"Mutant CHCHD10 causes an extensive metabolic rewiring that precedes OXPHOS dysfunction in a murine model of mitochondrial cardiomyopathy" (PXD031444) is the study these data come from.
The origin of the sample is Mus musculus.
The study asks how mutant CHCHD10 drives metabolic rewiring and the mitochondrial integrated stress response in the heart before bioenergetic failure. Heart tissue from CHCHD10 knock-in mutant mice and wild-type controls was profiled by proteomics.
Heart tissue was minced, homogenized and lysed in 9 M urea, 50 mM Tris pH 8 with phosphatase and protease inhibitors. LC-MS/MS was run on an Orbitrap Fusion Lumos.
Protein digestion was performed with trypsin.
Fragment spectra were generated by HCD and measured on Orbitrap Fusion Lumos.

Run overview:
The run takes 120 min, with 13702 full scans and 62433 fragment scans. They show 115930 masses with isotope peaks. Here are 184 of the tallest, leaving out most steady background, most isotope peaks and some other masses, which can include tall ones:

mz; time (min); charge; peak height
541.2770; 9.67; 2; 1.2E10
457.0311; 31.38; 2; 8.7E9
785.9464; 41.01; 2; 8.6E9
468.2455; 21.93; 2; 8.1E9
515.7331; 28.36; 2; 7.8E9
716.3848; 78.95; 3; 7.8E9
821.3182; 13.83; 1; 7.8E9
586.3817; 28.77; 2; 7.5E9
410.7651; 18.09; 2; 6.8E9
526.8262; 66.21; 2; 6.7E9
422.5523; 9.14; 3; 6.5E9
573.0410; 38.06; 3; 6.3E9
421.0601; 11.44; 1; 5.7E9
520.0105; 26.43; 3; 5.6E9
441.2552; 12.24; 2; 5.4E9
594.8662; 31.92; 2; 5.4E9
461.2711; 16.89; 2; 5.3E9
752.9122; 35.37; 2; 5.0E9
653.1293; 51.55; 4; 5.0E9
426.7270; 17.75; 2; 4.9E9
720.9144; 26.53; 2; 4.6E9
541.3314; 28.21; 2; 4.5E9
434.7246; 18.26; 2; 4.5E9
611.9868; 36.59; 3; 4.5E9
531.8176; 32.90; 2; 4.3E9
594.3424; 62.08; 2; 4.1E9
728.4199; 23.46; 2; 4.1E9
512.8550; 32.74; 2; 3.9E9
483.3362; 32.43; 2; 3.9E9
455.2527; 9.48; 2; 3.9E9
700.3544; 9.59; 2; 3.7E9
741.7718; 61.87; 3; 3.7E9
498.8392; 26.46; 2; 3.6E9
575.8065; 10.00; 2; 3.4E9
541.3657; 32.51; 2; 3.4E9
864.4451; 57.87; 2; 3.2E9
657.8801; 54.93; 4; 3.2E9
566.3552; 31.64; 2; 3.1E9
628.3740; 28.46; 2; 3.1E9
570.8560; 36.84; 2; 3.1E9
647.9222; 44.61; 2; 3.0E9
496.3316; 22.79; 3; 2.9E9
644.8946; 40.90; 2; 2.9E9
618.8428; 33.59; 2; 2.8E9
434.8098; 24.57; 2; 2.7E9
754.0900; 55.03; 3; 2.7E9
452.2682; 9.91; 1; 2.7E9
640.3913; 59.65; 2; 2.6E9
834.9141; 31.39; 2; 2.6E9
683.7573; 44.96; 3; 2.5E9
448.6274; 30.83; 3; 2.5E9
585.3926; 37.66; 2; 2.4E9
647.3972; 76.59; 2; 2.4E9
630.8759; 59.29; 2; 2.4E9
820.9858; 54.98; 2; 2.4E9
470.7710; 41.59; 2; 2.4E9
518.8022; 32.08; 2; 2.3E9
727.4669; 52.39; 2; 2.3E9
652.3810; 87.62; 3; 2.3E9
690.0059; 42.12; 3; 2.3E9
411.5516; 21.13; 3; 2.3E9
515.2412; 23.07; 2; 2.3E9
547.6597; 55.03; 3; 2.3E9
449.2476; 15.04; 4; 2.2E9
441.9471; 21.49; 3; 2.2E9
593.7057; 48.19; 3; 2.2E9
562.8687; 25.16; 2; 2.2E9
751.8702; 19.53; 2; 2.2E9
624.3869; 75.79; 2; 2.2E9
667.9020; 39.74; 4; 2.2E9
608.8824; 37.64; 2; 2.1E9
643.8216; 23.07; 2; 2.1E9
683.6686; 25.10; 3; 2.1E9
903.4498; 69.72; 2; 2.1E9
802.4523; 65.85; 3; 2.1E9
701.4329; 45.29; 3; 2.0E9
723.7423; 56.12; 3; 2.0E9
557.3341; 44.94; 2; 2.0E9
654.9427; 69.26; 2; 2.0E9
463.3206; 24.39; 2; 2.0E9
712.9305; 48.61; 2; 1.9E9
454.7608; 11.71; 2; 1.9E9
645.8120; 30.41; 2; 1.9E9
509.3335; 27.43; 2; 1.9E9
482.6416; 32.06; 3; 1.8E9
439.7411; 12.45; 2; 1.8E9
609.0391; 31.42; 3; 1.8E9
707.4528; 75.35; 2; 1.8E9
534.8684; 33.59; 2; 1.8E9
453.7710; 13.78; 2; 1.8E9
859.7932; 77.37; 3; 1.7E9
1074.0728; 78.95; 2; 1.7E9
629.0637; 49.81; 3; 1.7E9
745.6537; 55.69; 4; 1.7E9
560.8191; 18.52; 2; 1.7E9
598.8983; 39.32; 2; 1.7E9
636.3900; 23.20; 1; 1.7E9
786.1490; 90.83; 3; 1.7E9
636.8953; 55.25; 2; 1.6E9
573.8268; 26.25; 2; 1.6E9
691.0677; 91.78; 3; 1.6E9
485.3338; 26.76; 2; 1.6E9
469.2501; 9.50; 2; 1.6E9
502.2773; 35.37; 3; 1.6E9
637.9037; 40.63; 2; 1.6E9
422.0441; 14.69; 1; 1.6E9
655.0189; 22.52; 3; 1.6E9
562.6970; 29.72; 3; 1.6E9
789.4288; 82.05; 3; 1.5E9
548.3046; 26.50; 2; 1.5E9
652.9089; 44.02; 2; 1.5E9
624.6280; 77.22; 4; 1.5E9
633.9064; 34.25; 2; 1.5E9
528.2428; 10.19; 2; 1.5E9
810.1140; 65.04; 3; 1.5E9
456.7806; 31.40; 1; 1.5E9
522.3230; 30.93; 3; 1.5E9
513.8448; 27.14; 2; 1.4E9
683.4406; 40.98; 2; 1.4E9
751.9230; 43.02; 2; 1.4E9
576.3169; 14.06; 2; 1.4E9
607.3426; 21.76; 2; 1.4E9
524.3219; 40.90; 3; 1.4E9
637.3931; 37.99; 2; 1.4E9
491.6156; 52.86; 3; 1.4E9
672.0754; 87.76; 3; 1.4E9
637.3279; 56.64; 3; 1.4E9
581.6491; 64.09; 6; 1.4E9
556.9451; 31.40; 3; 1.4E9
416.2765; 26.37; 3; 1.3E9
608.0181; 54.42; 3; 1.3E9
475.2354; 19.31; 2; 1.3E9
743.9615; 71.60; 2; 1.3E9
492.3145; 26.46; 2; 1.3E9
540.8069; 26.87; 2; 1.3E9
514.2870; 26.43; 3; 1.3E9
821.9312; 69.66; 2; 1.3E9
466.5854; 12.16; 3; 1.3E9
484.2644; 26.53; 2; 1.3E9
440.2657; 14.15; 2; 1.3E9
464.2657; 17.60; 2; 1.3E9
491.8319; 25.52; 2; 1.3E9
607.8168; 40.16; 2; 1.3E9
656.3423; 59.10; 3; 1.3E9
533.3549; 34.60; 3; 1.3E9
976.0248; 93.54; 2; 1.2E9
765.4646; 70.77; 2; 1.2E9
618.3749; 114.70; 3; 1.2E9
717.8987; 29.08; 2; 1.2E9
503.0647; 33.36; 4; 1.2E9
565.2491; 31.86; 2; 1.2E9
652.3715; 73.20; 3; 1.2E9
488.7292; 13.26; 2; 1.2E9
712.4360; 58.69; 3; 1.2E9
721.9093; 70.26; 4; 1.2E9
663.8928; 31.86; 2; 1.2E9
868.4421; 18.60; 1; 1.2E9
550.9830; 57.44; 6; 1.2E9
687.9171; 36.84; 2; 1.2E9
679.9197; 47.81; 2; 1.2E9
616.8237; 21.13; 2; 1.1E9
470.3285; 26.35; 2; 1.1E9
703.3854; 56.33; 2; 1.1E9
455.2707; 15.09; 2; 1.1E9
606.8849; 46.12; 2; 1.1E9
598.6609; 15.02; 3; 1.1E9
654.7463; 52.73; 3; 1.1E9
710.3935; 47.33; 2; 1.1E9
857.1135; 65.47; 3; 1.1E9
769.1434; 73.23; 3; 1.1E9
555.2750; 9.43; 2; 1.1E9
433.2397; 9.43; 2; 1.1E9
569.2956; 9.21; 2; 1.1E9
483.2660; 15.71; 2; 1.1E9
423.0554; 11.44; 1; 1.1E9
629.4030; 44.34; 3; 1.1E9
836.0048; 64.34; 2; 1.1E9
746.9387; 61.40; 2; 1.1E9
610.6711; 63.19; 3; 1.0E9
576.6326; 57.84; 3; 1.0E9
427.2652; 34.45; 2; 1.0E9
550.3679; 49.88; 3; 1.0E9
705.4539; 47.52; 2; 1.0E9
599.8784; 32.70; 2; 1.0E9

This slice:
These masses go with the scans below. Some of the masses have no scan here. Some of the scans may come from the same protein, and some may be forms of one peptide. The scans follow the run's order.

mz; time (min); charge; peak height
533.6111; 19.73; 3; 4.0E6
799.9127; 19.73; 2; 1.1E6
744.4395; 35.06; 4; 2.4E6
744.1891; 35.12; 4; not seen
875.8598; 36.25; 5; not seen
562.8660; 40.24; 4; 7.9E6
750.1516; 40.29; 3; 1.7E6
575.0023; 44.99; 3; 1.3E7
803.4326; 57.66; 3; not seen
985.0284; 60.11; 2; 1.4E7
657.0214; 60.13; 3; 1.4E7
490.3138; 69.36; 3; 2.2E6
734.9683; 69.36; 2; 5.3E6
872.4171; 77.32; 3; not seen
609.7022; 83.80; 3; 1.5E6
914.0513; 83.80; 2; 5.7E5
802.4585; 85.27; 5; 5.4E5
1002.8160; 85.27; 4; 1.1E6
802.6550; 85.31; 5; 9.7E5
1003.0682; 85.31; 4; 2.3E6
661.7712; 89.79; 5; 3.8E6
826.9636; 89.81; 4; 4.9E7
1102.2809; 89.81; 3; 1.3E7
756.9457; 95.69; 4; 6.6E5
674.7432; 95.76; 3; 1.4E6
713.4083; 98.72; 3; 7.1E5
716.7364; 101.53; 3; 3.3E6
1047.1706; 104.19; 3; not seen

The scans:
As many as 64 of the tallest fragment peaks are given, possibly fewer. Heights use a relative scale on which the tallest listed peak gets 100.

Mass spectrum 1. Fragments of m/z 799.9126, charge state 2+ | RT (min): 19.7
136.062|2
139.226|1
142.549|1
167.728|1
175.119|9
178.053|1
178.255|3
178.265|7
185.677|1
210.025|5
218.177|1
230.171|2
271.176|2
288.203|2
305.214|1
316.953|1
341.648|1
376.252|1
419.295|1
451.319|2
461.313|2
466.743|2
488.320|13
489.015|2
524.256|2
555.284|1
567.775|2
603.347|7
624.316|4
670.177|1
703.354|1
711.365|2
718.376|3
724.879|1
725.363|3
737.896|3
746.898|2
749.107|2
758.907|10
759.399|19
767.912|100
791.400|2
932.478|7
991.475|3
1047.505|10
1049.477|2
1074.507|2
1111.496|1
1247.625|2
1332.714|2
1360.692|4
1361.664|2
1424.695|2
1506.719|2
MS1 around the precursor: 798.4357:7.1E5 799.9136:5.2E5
Candidate: [+304.2071]-RM[+15.9949]GESDDSILR
How sure: confident, 99%
Annotation: 767.912: p-CH4SO 2+ | 488.320: y4 | 1047.505: b7-CH4SO | 175.119: y1 | 603.347: y5 | 932.478: b6-CH4SO | 991.475: y9 | 718.376: y6 | 1074.507: y10-CH4SO | 271.176: y2-NH3 | 461.313: b1 | 791.400: p-NH3 2+ | 1247.625: b9-CH4SO | 288.203: y2 | 1424.695: b10 | 1111.496: b7 | 305.214: intact tag

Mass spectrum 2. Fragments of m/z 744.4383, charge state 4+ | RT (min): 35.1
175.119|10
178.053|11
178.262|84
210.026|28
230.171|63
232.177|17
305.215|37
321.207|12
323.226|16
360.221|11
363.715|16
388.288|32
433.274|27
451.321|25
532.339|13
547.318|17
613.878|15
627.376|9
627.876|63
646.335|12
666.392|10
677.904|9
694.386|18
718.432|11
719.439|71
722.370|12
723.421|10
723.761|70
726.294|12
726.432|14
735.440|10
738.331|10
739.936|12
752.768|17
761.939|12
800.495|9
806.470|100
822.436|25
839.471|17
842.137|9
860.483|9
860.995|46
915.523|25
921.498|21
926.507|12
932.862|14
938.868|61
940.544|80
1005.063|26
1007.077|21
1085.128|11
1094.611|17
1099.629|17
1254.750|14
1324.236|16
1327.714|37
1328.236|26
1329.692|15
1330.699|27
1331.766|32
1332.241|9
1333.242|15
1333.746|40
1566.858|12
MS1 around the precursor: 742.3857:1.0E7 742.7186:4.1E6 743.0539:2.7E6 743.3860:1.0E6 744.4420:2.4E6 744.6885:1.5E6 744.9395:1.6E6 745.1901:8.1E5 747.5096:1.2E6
Candidate: [+304.2071]-QNFQK[+304.2071]PGNVK[+304.2071]N[+0.9840]SPGNK[+304.2071]
How sure: confident, 98%
Annotation: 806.470: y5 | 719.439: y4 | 723.761: b11 3+ | 627.876: b5 2+ | 860.995: y11 2+ | 305.215: intact tag | 433.274: b1 | 915.523: internal PGNVK[+304.2071]N[+0.9840] | 451.321: y1 | 822.436: b4 | 921.498: y6 | 694.386: b3 | 547.318: b2 | 752.768: b12 3+ | 1254.750: b5 | 739.936: p-H2O 4+ | 761.939: b8 2+ | 1085.128: b11 2+ | 718.432: y12 3+ | 360.221: y4 2+ | 666.392: a3 | 800.495: internal PGNVK[+304.2071] | 842.137: b15 3+

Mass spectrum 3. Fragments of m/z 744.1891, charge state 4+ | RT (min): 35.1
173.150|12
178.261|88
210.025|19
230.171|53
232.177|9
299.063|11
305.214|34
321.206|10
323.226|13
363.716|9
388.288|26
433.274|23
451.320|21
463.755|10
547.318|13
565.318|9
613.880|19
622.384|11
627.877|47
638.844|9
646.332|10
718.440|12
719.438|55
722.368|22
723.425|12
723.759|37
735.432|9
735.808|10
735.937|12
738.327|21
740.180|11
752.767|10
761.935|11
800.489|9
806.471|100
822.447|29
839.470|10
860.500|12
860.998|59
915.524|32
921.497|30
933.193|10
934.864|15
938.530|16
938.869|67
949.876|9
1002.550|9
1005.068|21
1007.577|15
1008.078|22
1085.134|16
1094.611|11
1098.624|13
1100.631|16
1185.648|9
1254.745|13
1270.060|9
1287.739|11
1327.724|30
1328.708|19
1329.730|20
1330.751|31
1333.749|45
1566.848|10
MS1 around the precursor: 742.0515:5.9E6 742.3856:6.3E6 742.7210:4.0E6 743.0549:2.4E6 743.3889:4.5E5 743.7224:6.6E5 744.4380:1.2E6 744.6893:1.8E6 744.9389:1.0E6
Against scan 2, the neutral mass is about 1.00 Da lighter. Recurring here: that scan's b2, b4, b5, b5 2+, b8 2+, y1, y4 and y5. Shifted by that mass, divided by the ion's charge: scan 2's b11 3+ to 723.425, y11 2+ to 860.500.
Candidate: [+304.2071]-QNFQK[+304.2071]PGNVK[+304.2071]NSPGNK[+304.2071]
How sure: confident, 99%
Annotation: 806.471: y5 | 719.438: y4 | 627.877: b5 2+ | 305.214: intact tag | 822.447: b4 | 433.274: b1 | 451.320: y1 | 1254.745: b5 | 547.318: b2 | 860.500: y11 2+ | 723.425: b11 3+ | 622.384: y3 | 761.935: b8 2+

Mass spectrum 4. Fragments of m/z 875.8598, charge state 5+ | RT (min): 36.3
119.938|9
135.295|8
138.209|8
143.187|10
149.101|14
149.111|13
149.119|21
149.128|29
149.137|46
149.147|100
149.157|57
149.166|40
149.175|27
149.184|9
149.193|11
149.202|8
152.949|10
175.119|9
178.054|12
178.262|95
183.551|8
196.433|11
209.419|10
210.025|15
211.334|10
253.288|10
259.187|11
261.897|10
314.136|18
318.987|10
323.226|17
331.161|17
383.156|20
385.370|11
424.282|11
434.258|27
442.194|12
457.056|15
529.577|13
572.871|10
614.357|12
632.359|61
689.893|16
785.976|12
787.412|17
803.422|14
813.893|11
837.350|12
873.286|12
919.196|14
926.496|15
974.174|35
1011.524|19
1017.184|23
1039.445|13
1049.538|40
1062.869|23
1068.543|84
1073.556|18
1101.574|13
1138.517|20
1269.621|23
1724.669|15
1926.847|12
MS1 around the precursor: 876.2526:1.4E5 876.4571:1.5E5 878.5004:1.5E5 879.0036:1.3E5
Candidate: not identified

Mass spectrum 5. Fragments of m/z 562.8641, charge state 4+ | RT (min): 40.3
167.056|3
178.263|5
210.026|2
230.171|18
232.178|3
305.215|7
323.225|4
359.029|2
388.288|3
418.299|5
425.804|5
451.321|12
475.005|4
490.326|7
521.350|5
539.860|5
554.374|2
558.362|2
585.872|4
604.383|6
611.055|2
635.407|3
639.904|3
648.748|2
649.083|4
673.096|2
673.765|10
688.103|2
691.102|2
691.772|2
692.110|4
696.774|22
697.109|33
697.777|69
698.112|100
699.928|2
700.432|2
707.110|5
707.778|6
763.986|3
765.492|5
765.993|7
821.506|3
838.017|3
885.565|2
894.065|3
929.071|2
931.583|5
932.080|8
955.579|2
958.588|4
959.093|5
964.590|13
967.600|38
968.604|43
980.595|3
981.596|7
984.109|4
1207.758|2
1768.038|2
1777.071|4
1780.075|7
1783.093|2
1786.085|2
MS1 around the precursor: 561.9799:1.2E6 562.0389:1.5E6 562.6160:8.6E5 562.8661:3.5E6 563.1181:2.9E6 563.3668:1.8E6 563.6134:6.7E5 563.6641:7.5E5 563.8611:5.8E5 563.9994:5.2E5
Candidate: [+304.2071]-LK[+304.2071]EVEASK[+304.2071]K[+304.2071]
How sure: probable, 90%
Annotation: 451.321: y1 | 490.326: b3 2+ | 305.215: intact tag | 604.383: b5 2+ | 521.350: y4 2+ | 418.299: b1 | 425.804: b2 2+ | 539.860: b4 2+ | 585.872: y5 2+ | 639.904: b6 2+ | 635.407: y6 2+ | 1207.758: b5 | 611.055: y8 3+ | 558.362: p-H2O 4+ | 700.432: y7 2+ M+1 | 699.928: y7 2+

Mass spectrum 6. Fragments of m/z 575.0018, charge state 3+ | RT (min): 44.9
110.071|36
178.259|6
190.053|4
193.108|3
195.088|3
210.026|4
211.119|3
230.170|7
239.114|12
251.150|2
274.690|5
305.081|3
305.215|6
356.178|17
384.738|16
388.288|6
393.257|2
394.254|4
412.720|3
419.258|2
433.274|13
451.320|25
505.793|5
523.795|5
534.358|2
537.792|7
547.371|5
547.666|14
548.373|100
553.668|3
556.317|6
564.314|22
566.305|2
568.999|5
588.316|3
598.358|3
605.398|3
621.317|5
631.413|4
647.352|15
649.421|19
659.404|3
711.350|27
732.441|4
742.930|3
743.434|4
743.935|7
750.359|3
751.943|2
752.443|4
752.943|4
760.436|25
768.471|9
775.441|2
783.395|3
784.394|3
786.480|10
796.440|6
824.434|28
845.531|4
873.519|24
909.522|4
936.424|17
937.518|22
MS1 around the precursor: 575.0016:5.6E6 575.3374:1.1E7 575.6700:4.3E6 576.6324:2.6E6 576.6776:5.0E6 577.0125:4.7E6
Candidate: [+304.2071]-QMM[+15.9949]LIHTPK[+304.2071]
How sure: confident, 98%
Annotation: 548.373: y2 | 110.071: imm H | 824.434: b4 | 711.350: b3 | 451.320: y1 | 760.436: b4-CH4SO | 873.519: b5-CH4SO | 937.518: b5 | 564.314: b2 | 649.421: y3 | 384.738: y4-H2O 2+ | 647.352: b3-CH4SO | 433.274: b1 | 239.114: internal HT | 786.480: y4 | 768.471: y4-H2O | 537.792: b6 2+ | 305.215: intact tag | 796.440: a4 | 568.999: p-H2O 3+ | 274.690: y2 2+ | 909.522: a5 | 631.413: y3-H2O | 588.316: b7 2+ | 553.668: p-CH4SO 3+ | 211.119: internal HT-CO | 251.150: internal IH

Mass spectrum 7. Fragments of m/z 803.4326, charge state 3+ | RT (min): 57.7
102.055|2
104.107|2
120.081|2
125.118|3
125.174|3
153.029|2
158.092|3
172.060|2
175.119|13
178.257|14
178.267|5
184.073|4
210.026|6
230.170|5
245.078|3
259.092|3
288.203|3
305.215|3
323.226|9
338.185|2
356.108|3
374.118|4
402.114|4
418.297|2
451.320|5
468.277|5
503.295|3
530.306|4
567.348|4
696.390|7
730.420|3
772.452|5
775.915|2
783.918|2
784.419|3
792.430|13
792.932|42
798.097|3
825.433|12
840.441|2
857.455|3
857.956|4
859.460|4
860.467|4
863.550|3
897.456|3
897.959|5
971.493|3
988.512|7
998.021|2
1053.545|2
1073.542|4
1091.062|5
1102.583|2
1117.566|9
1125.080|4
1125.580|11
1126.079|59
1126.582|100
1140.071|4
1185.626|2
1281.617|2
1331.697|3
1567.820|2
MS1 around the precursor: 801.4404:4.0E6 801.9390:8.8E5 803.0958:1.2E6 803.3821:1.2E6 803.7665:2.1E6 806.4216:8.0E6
Candidate: [+304.2071]-YVEEPRTQLEENISQLR
How sure: confident, 99%
Annotation: 175.119: y1 | 792.430: y13 2+ | 825.433: b4 | 696.390: b3 | 988.512: y8 | 468.277: b1 | 567.348: b2 | 860.467: y7 M+1 | 859.460: y7 | 730.420: y6 | 305.215: intact tag | 288.203: y2 | 158.092: y1-NH3 | 503.295: y4 | 784.419: y13-NH3 2+ M+1 | 783.918: y13-NH3 2+ | 102.055: imm E

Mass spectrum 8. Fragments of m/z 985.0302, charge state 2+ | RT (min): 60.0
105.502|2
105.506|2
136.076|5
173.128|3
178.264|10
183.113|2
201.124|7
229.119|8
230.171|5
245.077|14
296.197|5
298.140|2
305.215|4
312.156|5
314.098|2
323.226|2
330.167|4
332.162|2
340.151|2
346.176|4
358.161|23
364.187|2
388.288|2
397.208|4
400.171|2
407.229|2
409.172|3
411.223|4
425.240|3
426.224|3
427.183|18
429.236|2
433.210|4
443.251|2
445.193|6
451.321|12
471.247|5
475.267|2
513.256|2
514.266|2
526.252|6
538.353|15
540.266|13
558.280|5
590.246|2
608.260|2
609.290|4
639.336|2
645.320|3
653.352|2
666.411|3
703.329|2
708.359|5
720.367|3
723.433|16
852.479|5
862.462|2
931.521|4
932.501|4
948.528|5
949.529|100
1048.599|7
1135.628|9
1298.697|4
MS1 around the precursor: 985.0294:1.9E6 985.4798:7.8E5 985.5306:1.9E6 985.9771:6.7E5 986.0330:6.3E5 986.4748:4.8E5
Candidate: IDELSLYSVPEGQSK[+304.2071]
How sure: confident, 99%
Annotation: 949.529: y6 | 358.161: b3 | 723.433: y4 | 538.353: y2 | 245.077: internal DE | 540.266: b5-H2O | 451.321: y1 | 1135.628: y8 | 229.119: b2 | 1048.599: y7 | 201.124: a2 | 445.193: internal DELS | 852.479: y5 | 558.280: b5 | 471.247: b4 | 136.076: imm Y | 931.521: y6-H2O | 1298.697: y9 | 346.176: internal SLY-H2O | 330.167: a3 | 932.501: y6-NH3 | 305.215: intact tag | 666.411: y3 | 364.187: internal SLY | 340.151: b3-H2O | 653.352: b6-H2O | 862.462: y13-NH3 2+ | 443.251: a4

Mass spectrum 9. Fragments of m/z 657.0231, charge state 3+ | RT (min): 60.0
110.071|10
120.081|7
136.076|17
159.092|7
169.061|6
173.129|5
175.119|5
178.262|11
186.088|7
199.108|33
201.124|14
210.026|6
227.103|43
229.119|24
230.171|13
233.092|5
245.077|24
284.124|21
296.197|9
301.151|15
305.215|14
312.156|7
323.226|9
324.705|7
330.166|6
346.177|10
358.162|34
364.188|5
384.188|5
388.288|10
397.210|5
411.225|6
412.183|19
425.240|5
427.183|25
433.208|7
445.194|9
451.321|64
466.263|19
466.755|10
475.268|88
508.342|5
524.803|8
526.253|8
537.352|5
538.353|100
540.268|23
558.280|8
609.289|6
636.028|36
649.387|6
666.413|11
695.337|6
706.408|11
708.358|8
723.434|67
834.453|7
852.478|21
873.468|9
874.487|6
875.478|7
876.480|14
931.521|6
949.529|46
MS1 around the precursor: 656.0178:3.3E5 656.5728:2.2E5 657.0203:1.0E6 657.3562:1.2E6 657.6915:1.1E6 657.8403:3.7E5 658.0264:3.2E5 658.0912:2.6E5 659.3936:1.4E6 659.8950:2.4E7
The same neutral mass as scan 8, at another charge and at about the same time. The peaks in common include scan 8's b3, b5, y1, y2, y3, y4, y5 and y6.
Candidate: IDELSLYSVPEGQSK[+304.2071]
How sure: probable, 95%
Annotation: 538.353: y2 | 475.268: y6 2+ | 723.434: y4 | 451.321: y1 | 949.529: y6 | 227.103: internal PE | 358.162: b3 | 199.108: internal PE-CO | 229.119: b2 | 245.077: internal DE | 540.268: b5-H2O | 852.478: y5 | 284.124: internal PEG | 412.183: internal PEGQ | 466.263: y6-H2O 2+ | 136.076: imm Y | 201.124: a2 | 305.215: intact tag | 706.408: y4-NH3 | 666.413: y3 | 466.755: y6-NH3 2+ | 346.177: internal SLY-H2O | 445.194: internal DELS | 558.280: b5 | 524.803: y7 2+ | 186.088: internal GQ | 324.705: y3-H2O 2+ | 330.166: a3 | 931.521: y6-H2O | 649.387: y3-NH3 | 364.188: internal SLY

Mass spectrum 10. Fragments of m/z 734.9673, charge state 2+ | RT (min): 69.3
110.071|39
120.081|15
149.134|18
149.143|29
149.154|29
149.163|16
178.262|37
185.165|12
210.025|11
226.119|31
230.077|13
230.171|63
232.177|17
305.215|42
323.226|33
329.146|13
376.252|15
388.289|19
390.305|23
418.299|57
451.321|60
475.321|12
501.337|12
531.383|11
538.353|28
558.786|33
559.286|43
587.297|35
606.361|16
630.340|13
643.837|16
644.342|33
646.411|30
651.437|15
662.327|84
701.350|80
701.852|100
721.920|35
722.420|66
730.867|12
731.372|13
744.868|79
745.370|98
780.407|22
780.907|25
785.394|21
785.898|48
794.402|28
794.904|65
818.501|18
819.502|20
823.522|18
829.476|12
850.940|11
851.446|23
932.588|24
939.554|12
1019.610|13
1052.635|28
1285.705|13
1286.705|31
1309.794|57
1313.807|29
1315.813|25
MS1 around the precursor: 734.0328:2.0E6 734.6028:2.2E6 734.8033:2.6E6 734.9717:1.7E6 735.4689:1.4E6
Candidate: [+304.2071]-ILDTALSK[+304.2071]
How sure: probable, 90%
Annotation: 451.321: y1 | 418.299: b1 | 305.215: intact tag | 646.411: b3 | 538.353: y2 | 390.305: a1 | 818.501: b5 | 823.522: y5 | 651.437: y3 | 531.383: b2

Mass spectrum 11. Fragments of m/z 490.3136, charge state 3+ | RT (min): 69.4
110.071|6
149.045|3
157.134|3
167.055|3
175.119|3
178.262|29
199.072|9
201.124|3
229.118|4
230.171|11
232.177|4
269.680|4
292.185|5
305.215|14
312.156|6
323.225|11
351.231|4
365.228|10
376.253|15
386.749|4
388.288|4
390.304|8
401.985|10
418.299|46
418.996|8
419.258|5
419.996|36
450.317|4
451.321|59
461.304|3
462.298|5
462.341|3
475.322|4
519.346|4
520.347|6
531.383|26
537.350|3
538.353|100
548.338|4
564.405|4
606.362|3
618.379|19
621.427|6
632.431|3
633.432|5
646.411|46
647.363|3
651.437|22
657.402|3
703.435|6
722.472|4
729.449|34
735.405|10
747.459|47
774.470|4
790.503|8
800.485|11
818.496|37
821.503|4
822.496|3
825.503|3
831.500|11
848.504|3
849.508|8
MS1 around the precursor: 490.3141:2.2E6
Same neutral mass as scan 10, at another charge and at about the same time. The peaks in common include that scan's b1, b2, b3, b5, y1, y2 and y3.
Candidate: [+304.2071]-ILDTALSK[+304.2071]
How sure: confident, 99%
Annotation: 538.353: y2 | 451.321: y1 | 747.459: b4 | 646.411: b3 | 418.299: b1 | 818.496: b5 | 729.449: b4-H2O | 531.383: b2 | 651.437: y3 | 305.215: intact tag | 800.485: b5-H2O | 390.304: a1 | 790.503: a5 | 520.347: y2-H2O | 633.432: y3-H2O | 229.118: internal LD | 722.472: y4 | 269.680: y2 2+ | 201.124: internal LS

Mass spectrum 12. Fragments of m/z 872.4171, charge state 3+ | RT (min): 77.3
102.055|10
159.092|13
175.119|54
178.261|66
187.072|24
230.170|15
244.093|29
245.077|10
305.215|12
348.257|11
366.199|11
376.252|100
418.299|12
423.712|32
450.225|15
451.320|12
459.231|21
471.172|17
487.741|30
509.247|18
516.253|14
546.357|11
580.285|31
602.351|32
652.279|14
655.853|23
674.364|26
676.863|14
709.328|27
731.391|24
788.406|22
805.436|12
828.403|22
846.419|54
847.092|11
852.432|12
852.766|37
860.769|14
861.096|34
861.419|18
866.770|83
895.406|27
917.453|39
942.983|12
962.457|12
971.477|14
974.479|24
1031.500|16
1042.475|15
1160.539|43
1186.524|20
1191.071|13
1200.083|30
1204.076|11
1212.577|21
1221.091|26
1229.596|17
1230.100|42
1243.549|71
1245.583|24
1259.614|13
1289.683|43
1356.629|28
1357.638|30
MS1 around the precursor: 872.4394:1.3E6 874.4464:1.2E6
Candidate: [+304.2071]-APEEDAGGEVLGGSFWEAGNYR
How sure: confident, 99%
Annotation: 376.252: b1 | 1243.549: y11 | 846.419: b5 | 175.119: y1 | 1160.539: b9 | 917.453: b6 | 602.351: b3 | 580.285: y5 | 1357.638: y12 M+1 | 244.093: internal DAG | 1356.629: y12 | 709.328: y6 | 895.406: y7 | 187.072: internal DA | 974.479: b7 | 731.391: b4 | 828.403: b5-H2O | 1186.524: y10 | 509.247: y4 | 471.172: internal PEED | 1031.500: b8 | 1042.475: y8 | 1259.614: b10 | 159.092: imm W | 305.215: intact tag | 348.257: a1 | 245.077: internal ED | 102.055: imm E

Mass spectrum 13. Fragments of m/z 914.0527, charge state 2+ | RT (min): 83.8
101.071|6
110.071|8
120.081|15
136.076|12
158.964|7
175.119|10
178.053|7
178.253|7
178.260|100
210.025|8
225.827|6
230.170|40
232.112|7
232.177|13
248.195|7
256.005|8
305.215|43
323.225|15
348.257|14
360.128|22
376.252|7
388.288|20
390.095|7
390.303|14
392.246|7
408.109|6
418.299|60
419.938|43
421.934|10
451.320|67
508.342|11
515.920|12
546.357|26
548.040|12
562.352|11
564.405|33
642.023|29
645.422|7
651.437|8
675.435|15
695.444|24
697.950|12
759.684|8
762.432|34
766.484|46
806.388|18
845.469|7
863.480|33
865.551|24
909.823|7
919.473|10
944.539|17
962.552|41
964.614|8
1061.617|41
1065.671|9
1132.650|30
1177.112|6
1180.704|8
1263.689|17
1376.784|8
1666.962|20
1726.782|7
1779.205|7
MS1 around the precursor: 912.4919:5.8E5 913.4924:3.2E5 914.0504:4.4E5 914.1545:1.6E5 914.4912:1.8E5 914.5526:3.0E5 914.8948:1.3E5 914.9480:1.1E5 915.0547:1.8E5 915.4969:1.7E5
Candidate: [+304.2071]-IQTDTVVAMLK[+304.2071]
How sure: confident, 99%
Annotation: 451.320: y1 | 418.299: b1 | 766.484: y4 | 305.215: intact tag | 1061.617: b7 | 962.552: b6 | 762.432: b4 | 863.480: b5 | 564.405: y2 | 1132.650: b8 | 546.357: b2 | 695.444: y3 | 865.551: y5 | 1263.689: b9 | 944.539: b6-H2O | 390.303: a1 | 1065.671: y7 | 1376.784: b10 | 1180.704: y8 | 964.614: y6 | 845.469: b5-H2O | 101.071: imm Q

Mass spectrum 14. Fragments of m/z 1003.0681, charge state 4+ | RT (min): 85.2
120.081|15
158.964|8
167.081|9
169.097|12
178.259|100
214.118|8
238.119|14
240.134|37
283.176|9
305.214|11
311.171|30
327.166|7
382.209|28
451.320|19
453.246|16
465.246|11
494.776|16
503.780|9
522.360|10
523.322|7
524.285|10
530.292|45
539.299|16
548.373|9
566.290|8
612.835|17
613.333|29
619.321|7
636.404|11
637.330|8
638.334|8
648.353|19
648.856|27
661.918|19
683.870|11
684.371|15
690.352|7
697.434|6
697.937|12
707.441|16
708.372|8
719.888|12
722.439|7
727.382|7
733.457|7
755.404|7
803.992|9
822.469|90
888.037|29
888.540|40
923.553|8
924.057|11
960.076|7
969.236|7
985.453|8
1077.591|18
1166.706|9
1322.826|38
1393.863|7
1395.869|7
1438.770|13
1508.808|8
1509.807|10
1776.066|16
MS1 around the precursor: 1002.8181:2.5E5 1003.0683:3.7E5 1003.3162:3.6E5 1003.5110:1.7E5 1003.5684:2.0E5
Candidate: [+304.2071]-AFLADPSAFAAAAPAAAATTAAPAAAAAPAK[+304.2071]AEAK[+304.2071] with an M+1 precursor
How sure: probable, 90%
Annotation: 822.469: b5 | 888.540: y13 2+ M+1 | 1322.826: y7 | 240.134: internal AAP | 311.171: internal AAAP | 888.037: y13 2+ | 382.209: internal PAAAA | 451.320: y1 | 661.918: y7 2+ | 1077.591: b8 | 453.246: internal PAAAAA | 707.441: b4 | 120.081: imm F | 697.937: y8 2+ M+1 | 305.214: intact tag | 924.057: y14 2+ M+1 | 636.404: b3 | 522.360: y2 | 1509.807: b13 M+1 | 803.992: y11 2+ | 1508.808: b13 | 214.118: internal AAA | 923.553: y14 2+ | 523.322: b2 | 722.439: y4 | 1393.863: y8 | 697.434: y8 2+

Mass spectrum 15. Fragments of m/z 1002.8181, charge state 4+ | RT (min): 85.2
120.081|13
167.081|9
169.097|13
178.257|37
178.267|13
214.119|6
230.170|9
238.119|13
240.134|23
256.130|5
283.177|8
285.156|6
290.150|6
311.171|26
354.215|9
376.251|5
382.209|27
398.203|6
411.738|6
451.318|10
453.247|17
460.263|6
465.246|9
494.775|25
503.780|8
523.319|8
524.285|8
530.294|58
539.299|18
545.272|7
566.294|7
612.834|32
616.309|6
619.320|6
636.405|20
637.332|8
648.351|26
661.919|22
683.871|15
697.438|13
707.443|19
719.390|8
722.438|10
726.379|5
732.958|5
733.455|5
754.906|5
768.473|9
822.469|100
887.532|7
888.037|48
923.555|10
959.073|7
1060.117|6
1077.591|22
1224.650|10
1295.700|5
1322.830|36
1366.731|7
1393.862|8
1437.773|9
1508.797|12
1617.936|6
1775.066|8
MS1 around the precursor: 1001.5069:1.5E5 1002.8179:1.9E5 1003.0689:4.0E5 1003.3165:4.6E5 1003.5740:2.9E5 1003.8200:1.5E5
Candidate: [+304.2071]-AFLADPSAFAAAAPAAAATTAAPAAAAAPAK[+304.2071]AEAK[+304.2071]
How sure: confident, 99%
Annotation: 822.469: b5 | 888.037: y13 2+ | 1322.830: y7 | 382.209: internal PAAAA | 311.171: internal AAAP | 240.134: internal AAP | 1077.591: b8 | 661.919: y7 2+ | 636.405: b3 | 707.443: b4 | 453.247: internal PAAAAA | 169.097: internal AP | 697.438: y8 2+ | 120.081: imm F | 238.119: internal PSA-H2O | 1508.797: b13 | 1224.650: b9 | 722.438: y4 | 451.318: y1 | 923.555: y14 2+ | 768.473: y10 2+ | 1437.773: b12 | 1775.066: y13 | 1393.862: y8 | 523.319: b2 | 1366.731: b11 | 545.272: internal PSAFAA | 959.073: y15 2+ | 285.156: internal AAAA | 1060.117: y17 2+ | 290.150: internal AFA | 214.119: internal AAA | 376.251: b1 | 733.455: y9 2+ M+1 | 732.958: y9 2+ | 256.130: internal PSA | 1295.700: b10

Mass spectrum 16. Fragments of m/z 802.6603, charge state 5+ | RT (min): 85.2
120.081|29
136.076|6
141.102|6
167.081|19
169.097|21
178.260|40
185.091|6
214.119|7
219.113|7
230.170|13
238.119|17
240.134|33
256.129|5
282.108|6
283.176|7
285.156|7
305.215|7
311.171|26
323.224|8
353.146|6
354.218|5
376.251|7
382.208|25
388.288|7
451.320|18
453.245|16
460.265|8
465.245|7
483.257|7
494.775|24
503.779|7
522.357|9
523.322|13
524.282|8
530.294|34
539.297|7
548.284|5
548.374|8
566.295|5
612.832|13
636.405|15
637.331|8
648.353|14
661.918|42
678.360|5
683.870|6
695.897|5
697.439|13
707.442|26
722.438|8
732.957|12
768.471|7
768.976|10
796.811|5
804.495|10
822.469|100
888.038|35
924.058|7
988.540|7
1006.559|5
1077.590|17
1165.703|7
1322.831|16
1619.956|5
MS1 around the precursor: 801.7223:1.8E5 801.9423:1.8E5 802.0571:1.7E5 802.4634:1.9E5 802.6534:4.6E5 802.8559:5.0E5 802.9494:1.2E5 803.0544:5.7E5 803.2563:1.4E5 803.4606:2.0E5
Candidate: [+304.2071]-AFLADPSAFAAAAPAAAATTAAPAAAAAPAK[+304.2071]AEAK[+304.2071] with an M+1 precursor
How sure: probable, 90%
Annotation: 822.469: b5 | 661.918: y7 2+ | 888.038: y13 2+ | 240.134: internal AAP | 120.081: imm F | 707.442: b4 | 311.171: internal AAAP | 382.208: internal PAAAA | 169.097: internal AP | 167.081: internal PS-H2O | 451.320: y1 | 1077.590: b8 | 238.119: internal PSA-H2O | 453.245: internal PAAAAA | 1322.831: y7 | 636.405: b3 | 697.439: y8 2+ | 523.322: b2 | 732.957: y9 2+ | 768.976: y10 2+ M+1 | 522.357: y2 | 722.438: y4 | 376.251: b1 | 214.119: internal AAA | 988.540: b7-H2O | 768.471: y10 2+ | 305.215: intact tag | 219.113: internal AF | 285.156: internal AAAA | 483.257: internal PAAAAT | 141.102: internal AP-CO | 185.091: internal PS | 256.129: internal PSA | 1006.559: b7

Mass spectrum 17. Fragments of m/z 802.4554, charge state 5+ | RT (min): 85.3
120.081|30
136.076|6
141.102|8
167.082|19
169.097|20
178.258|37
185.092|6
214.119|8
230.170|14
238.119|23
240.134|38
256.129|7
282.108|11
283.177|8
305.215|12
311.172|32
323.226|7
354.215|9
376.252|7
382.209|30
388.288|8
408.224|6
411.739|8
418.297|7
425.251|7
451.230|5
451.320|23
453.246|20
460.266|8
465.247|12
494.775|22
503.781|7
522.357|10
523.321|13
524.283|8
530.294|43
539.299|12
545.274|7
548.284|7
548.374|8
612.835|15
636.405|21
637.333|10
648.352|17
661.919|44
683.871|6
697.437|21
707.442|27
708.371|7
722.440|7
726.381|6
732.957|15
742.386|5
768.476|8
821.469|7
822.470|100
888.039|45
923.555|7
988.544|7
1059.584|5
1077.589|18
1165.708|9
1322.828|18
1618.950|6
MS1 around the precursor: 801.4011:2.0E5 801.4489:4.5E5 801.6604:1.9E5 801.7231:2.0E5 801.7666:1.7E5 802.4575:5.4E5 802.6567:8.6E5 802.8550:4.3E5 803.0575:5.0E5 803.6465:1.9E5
Same neutral mass as scan 15, at another charge and at about the same time. Shared peaks include that scan's y4, y7, y7 2+, y8 2+, y9 2+, y10 2+, y13 2+ and y14 2+.
Candidate: [+304.2071]-AFLADPSAFAAAAPAAAATTAAPAAAAAPAK[+304.2071]AEAK[+304.2071]
How sure: probable, 90%
Annotation: 822.470: b5 | 888.039: y13 2+ | 661.919: y7 2+ | 240.134: internal AAP | 311.172: internal AAAP | 382.209: internal PAAAA | 120.081: imm F | 707.442: b4 | 451.320: y1 | 238.119: internal PSA-H2O | 697.437: y8 2+ | 636.405: b3 | 453.246: internal PAAAAA | 169.097: internal AP | 167.082: internal PS-H2O | 1322.828: y7 | 1077.589: b8 | 732.957: y9 2+ | 523.321: b2 | 305.215: intact tag | 522.357: y2 | 768.476: y10 2+ | 141.102: internal AP-CO | 214.119: internal AAA | 722.440: y4 | 376.252: b1 | 545.274: internal PSAFAA | 256.129: internal PSA | 988.544: b7-H2O | 923.555: y14 2+ | 185.092: internal PS | 1059.584: b8-H2O

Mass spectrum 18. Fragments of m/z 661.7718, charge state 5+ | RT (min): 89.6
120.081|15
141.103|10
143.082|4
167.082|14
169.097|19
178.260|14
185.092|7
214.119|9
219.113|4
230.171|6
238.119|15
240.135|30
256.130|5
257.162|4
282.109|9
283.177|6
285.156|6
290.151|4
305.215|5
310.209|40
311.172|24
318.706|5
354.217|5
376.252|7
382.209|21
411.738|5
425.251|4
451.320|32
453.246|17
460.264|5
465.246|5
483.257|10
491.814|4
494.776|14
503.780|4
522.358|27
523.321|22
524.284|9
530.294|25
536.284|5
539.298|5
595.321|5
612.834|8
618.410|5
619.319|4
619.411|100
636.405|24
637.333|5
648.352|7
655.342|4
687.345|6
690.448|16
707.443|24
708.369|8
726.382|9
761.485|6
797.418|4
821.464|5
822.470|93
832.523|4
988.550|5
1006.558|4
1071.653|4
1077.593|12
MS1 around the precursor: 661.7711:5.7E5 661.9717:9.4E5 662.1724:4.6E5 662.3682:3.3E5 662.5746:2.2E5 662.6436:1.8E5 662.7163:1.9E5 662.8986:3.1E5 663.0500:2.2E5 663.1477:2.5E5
Compared with scan 17, the neutral mass is about 703.42 Da lighter. The peaks in common include scan 17's b1, b2, b3, b4, b5, b8, y1 and y2. Moved by the same mass, divided by the ion's charge: scan 17's y7 to 619.411 (y3 here), y7 2+ to 310.209 (y3 2+ here).
Candidate: [+304.2071]-AFLADPSAFAAAAPAAAATTAAPAAAAAPAK[+304.2071]
How sure: probable, 90%
Annotation: 619.411: y3 | 822.470: b5 | 310.209: y3 2+ | 451.320: y1 | 240.135: internal AAP | 522.358: y2 | 636.405: b3 | 311.172: internal AAAP | 707.443: b4 | 523.321: b2 | 382.209: internal PAAAA | 169.097: internal AP | 453.246: internal PAAAAA | 690.448: y4 | 238.119: internal PSA-H2O | 120.081: imm F | 167.082: internal PS-H2O | 1077.593: b8 | 483.257: internal PAAAAT | 141.103: internal AP-CO | 214.119: internal AAA | 376.252: b1 | 185.092: internal PS | 285.156: internal AAAA | 761.485: y5 | 256.130: internal PSA | 305.215: intact tag | 988.550: b7-H2O | 143.082: internal AA | 1006.558: b7 | 290.151: internal AFA | 1071.653: y9 | 219.113: internal AF | 832.523: y6

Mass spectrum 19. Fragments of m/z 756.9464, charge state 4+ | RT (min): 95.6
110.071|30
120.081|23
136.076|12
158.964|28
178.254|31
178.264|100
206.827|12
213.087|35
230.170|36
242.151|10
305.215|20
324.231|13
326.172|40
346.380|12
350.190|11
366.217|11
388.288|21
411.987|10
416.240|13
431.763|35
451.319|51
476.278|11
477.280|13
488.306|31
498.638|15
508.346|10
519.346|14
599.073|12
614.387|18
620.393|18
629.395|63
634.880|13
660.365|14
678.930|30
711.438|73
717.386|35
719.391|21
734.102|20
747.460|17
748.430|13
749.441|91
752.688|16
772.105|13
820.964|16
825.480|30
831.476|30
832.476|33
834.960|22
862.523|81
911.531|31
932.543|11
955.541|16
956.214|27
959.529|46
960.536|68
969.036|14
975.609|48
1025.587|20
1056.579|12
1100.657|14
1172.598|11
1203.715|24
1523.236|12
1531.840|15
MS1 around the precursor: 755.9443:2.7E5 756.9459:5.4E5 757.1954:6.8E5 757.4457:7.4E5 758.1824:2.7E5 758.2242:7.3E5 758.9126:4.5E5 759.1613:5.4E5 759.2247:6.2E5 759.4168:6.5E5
Candidate: [+304.2071]-TLTELILDAQEHVK[+304.2071]NPYK[+304.2071]
How sure: confident, 99%
Annotation: 749.441: b4 | 862.523: b5 | 711.438: y3 | 960.536: y11-NH3 2+ | 629.395: y5 2+ | 451.319: y1 | 975.609: b6 | 911.531: y10 2+ | 678.930: y6 2+ | 825.480: y4 | 110.071: imm H | 1203.715: b8 | 834.960: b12 2+ | 305.215: intact tag | 734.102: b14 3+ | 1025.587: y12 2+ | 614.387: y2 | 620.393: b3 | 747.460: y7 2+ | 752.688: p-NH3 4+ | 498.638: y7 3+ | 1531.840: b11 | 519.346: b2 | 1100.657: b14 2+ | 969.036: y11 2+ | 772.105: b15 3+ | 136.076: imm Y

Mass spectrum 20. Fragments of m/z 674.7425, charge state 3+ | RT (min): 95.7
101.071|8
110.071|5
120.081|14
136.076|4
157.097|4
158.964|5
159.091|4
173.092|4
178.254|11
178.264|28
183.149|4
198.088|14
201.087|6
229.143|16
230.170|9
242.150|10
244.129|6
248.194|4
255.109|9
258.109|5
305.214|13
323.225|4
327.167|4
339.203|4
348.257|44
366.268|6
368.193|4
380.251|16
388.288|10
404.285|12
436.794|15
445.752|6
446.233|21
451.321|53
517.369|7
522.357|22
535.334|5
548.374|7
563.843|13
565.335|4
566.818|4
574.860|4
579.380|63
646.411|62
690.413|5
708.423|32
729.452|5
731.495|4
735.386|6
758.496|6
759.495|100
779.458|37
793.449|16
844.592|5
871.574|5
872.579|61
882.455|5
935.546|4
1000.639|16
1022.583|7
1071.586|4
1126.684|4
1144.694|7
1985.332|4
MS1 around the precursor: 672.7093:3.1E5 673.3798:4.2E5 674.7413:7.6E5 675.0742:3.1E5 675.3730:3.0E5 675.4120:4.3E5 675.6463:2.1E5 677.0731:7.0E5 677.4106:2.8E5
Candidate: [+304.2071]-VLELIQSGVAEGAK[+304.2071]
How sure: confident, 99%
Annotation: 759.495: b4 | 579.380: y3 | 646.411: b3 | 872.579: b5 | 451.321: y1 | 779.458: y5 | 708.423: y4 | 522.357: y2 | 1000.639: b6 | 305.214: intact tag | 404.285: b1 | 242.150: internal IQ | 101.071: imm Q | 1144.694: b8 | 1022.583: y8 | 517.369: b2 | 244.129: internal SGV | 201.087: internal AE | 690.413: y4-H2O | 258.109: internal AEG | 935.546: y7 | 1126.684: b8-H2O | 566.818: y9-H2O 2+ | 173.092: internal AE-CO | 157.097: internal GV | 731.495: a4

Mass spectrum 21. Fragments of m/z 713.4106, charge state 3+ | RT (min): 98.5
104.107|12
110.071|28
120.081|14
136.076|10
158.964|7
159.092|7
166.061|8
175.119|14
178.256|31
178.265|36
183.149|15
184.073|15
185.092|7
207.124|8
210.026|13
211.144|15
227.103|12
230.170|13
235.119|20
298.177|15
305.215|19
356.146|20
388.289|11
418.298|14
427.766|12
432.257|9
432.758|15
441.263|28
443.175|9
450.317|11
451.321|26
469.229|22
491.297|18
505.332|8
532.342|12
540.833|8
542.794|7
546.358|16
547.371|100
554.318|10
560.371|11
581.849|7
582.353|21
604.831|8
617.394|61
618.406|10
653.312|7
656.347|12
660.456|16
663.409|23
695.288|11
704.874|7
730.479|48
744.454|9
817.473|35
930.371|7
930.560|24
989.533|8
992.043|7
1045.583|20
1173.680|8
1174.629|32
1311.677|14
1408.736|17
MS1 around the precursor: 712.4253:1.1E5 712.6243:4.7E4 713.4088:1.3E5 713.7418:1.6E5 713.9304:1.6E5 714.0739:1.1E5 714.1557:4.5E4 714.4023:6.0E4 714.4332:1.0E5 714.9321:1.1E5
Candidate: [+304.2071]-LAGALPHEDLPFWLVR
How sure: confident, 99%
Annotation: 617.394: b4 | 730.479: b5 | 817.473: y6 | 1174.629: y9 | 110.071: imm H | 930.560: y7 | 1045.583: y8 | 305.215: intact tag | 1408.736: y11 | 546.358: b3 | 120.081: imm F | 418.298: b1 | 175.119: y1 | 1311.677: y10 | 656.347: y10 2+ | 604.831: b9 2+ | 704.874: y11 2+ | 159.092: imm W

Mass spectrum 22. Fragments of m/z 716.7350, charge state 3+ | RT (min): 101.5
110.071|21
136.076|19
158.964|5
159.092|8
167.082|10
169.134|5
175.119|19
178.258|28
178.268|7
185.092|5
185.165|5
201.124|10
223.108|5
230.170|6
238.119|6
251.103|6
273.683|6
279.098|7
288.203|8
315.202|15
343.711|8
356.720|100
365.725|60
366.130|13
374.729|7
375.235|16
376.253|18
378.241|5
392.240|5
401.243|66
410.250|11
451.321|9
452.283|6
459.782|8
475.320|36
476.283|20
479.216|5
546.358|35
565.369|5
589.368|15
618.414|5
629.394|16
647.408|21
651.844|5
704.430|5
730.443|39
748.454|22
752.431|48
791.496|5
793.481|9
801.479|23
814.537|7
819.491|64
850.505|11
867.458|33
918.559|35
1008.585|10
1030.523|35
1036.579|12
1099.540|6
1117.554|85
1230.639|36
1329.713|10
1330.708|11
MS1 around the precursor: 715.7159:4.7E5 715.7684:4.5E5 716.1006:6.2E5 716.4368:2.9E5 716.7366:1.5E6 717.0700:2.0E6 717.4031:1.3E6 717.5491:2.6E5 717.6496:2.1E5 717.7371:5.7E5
Candidate: [+304.2071]-AVATTAVISYDYLTSLR
How sure: confident, 99%
Annotation: 1117.554: y9 | 819.491: b6 | 752.431: y6 | 730.443: b5-H2O | 1230.639: y10 | 475.320: b2 | 546.358: b3 | 918.559: b7 | 1030.523: y8 | 867.458: y7 | 801.479: b6-H2O | 748.454: b5 | 647.408: b4 | 476.283: y4 | 175.119: y1 | 136.076: imm Y | 376.253: b1 | 629.394: b4-H2O | 375.235: y3 | 589.368: y5 | 366.130: internal SYD | 1330.708: y11 M+1 | 201.124: internal IS | 1329.713: y11 | 288.203: y2 | 279.098: internal YD | 251.103: internal SY | 1099.540: y9-H2O | 791.496: a6 | 223.108: internal SY-CO | 479.216: internal ISYD

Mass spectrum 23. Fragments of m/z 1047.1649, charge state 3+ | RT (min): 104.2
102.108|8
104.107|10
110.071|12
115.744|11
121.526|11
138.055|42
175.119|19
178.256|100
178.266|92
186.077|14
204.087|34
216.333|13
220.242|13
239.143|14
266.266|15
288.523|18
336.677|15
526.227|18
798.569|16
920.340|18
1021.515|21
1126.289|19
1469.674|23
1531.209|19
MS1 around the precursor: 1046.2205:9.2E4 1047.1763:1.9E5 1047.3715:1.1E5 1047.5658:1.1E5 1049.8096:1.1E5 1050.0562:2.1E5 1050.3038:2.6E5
Candidate: unassigned

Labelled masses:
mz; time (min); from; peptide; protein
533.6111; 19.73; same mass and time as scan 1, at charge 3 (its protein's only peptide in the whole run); [+304.2071]-RM[+15.9949]GESDDSILR; Rps21 (rests on one peptide)
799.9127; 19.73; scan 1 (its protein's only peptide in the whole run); [+304.2071]-RM[+15.9949]GESDDSILR; Rps21 (rests on one peptide)
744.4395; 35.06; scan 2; [+304.2071]-QNFQK[+304.2071]PGNVK[+304.2071]N[+0.9840]SPGNK[+304.2071]; Apoo
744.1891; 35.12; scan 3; [+304.2071]-QNFQK[+304.2071]PGNVK[+304.2071]NSPGNK[+304.2071]; Apoo
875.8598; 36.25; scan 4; unlabelled; -
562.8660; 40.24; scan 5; [+304.2071]-LK[+304.2071]EVEASK[+304.2071]K[+304.2071]; Pacsin3
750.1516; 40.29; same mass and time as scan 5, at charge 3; [+304.2071]-LK[+304.2071]EVEASK[+304.2071]K[+304.2071]; Pacsin3
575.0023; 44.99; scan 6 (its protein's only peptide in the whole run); [+304.2071]-QMM[+15.9949]LIHTPK[+304.2071]; Mtatp6 (rests on one peptide)
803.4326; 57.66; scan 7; [+304.2071]-YVEEPRTQLEENISQLR; Apoo
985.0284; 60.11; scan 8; IDELSLYSVPEGQSK[+304.2071]; Apoo
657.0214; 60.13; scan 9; IDELSLYSVPEGQSK[+304.2071]; Apoo
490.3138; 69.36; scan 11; [+304.2071]-ILDTALSK[+304.2071]; Hmbs
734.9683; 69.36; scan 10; [+304.2071]-ILDTALSK[+304.2071]; Hmbs
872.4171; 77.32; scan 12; [+304.2071]-APEEDAGGEVLGGSFWEAGNYR; Pacsin3
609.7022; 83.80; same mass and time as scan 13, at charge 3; [+304.2071]-IQTDTVVAMLK[+304.2071]; Hmbs
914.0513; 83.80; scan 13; [+304.2071]-IQTDTVVAMLK[+304.2071]; Hmbs
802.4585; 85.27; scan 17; [+304.2071]-AFLADPSAFAAAAPAAAATTAAPAAAAAPAK[+304.2071]AEAK[+304.2071]; Rplp0
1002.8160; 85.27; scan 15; [+304.2071]-AFLADPSAFAAAAPAAAATTAAPAAAAAPAK[+304.2071]AEAK[+304.2071]; Rplp0
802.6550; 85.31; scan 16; [+304.2071]-AFLADPSAFAAAAPAAAATTAAPAAAAAPAK[+304.2071]AEAK[+304.2071] with an M+1 precursor; Rplp0
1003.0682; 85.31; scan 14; [+304.2071]-AFLADPSAFAAAAPAAAATTAAPAAAAAPAK[+304.2071]AEAK[+304.2071] with an M+1 precursor; Rplp0
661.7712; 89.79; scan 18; [+304.2071]-AFLADPSAFAAAAPAAAATTAAPAAAAAPAK[+304.2071]; Rplp0
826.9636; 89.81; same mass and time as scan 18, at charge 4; [+304.2071]-AFLADPSAFAAAAPAAAATTAAPAAAAAPAK[+304.2071]; Rplp0
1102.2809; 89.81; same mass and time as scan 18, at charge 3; [+304.2071]-AFLADPSAFAAAAPAAAATTAAPAAAAAPAK[+304.2071]; Rplp0
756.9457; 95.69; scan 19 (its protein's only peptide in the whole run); [+304.2071]-TLTELILDAQEHVK[+304.2071]NPYK[+304.2071]; Ubtf (rests on one peptide)
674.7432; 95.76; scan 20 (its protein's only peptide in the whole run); [+304.2071]-VLELIQSGVAEGAK[+304.2071]; Aldh1a2 (rests on one peptide)
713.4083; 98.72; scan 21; [+304.2071]-LAGALPHEDLPFWLVR; Lmf2
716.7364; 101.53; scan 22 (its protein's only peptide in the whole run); [+304.2071]-AVATTAVISYDYLTSLR; Adck1 (rests on one peptide)
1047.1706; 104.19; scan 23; unlabelled; -

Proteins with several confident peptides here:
- Scans 2, 3, 7, 8 and 9: 3 peptides of MICOS complex subunit Mic26 (Apoo, Q9DCZ4). These scans cover residues 37-68 and 183-198 of its 198 residues.
- Scans 5 and 12: 2 peptides of Protein kinase C and casein kinase II substrate protein 3 (Pacsin3, Q99JB8). These scans cover residues 2-23 and 147-155 of its 424 residues.
- Scans 10, 11 and 13: 2 peptides of Porphobilinogen deaminase (Hmbs, P22907). These scans cover residues 33-43 and 63-70 of its 361 residues.
- Scans 14, 15, 16, 17 and 18: 2 peptides of Large ribosomal subunit protein uL10 (Rplp0, P14869). These scans cover residues 267-301 of its 317 residues.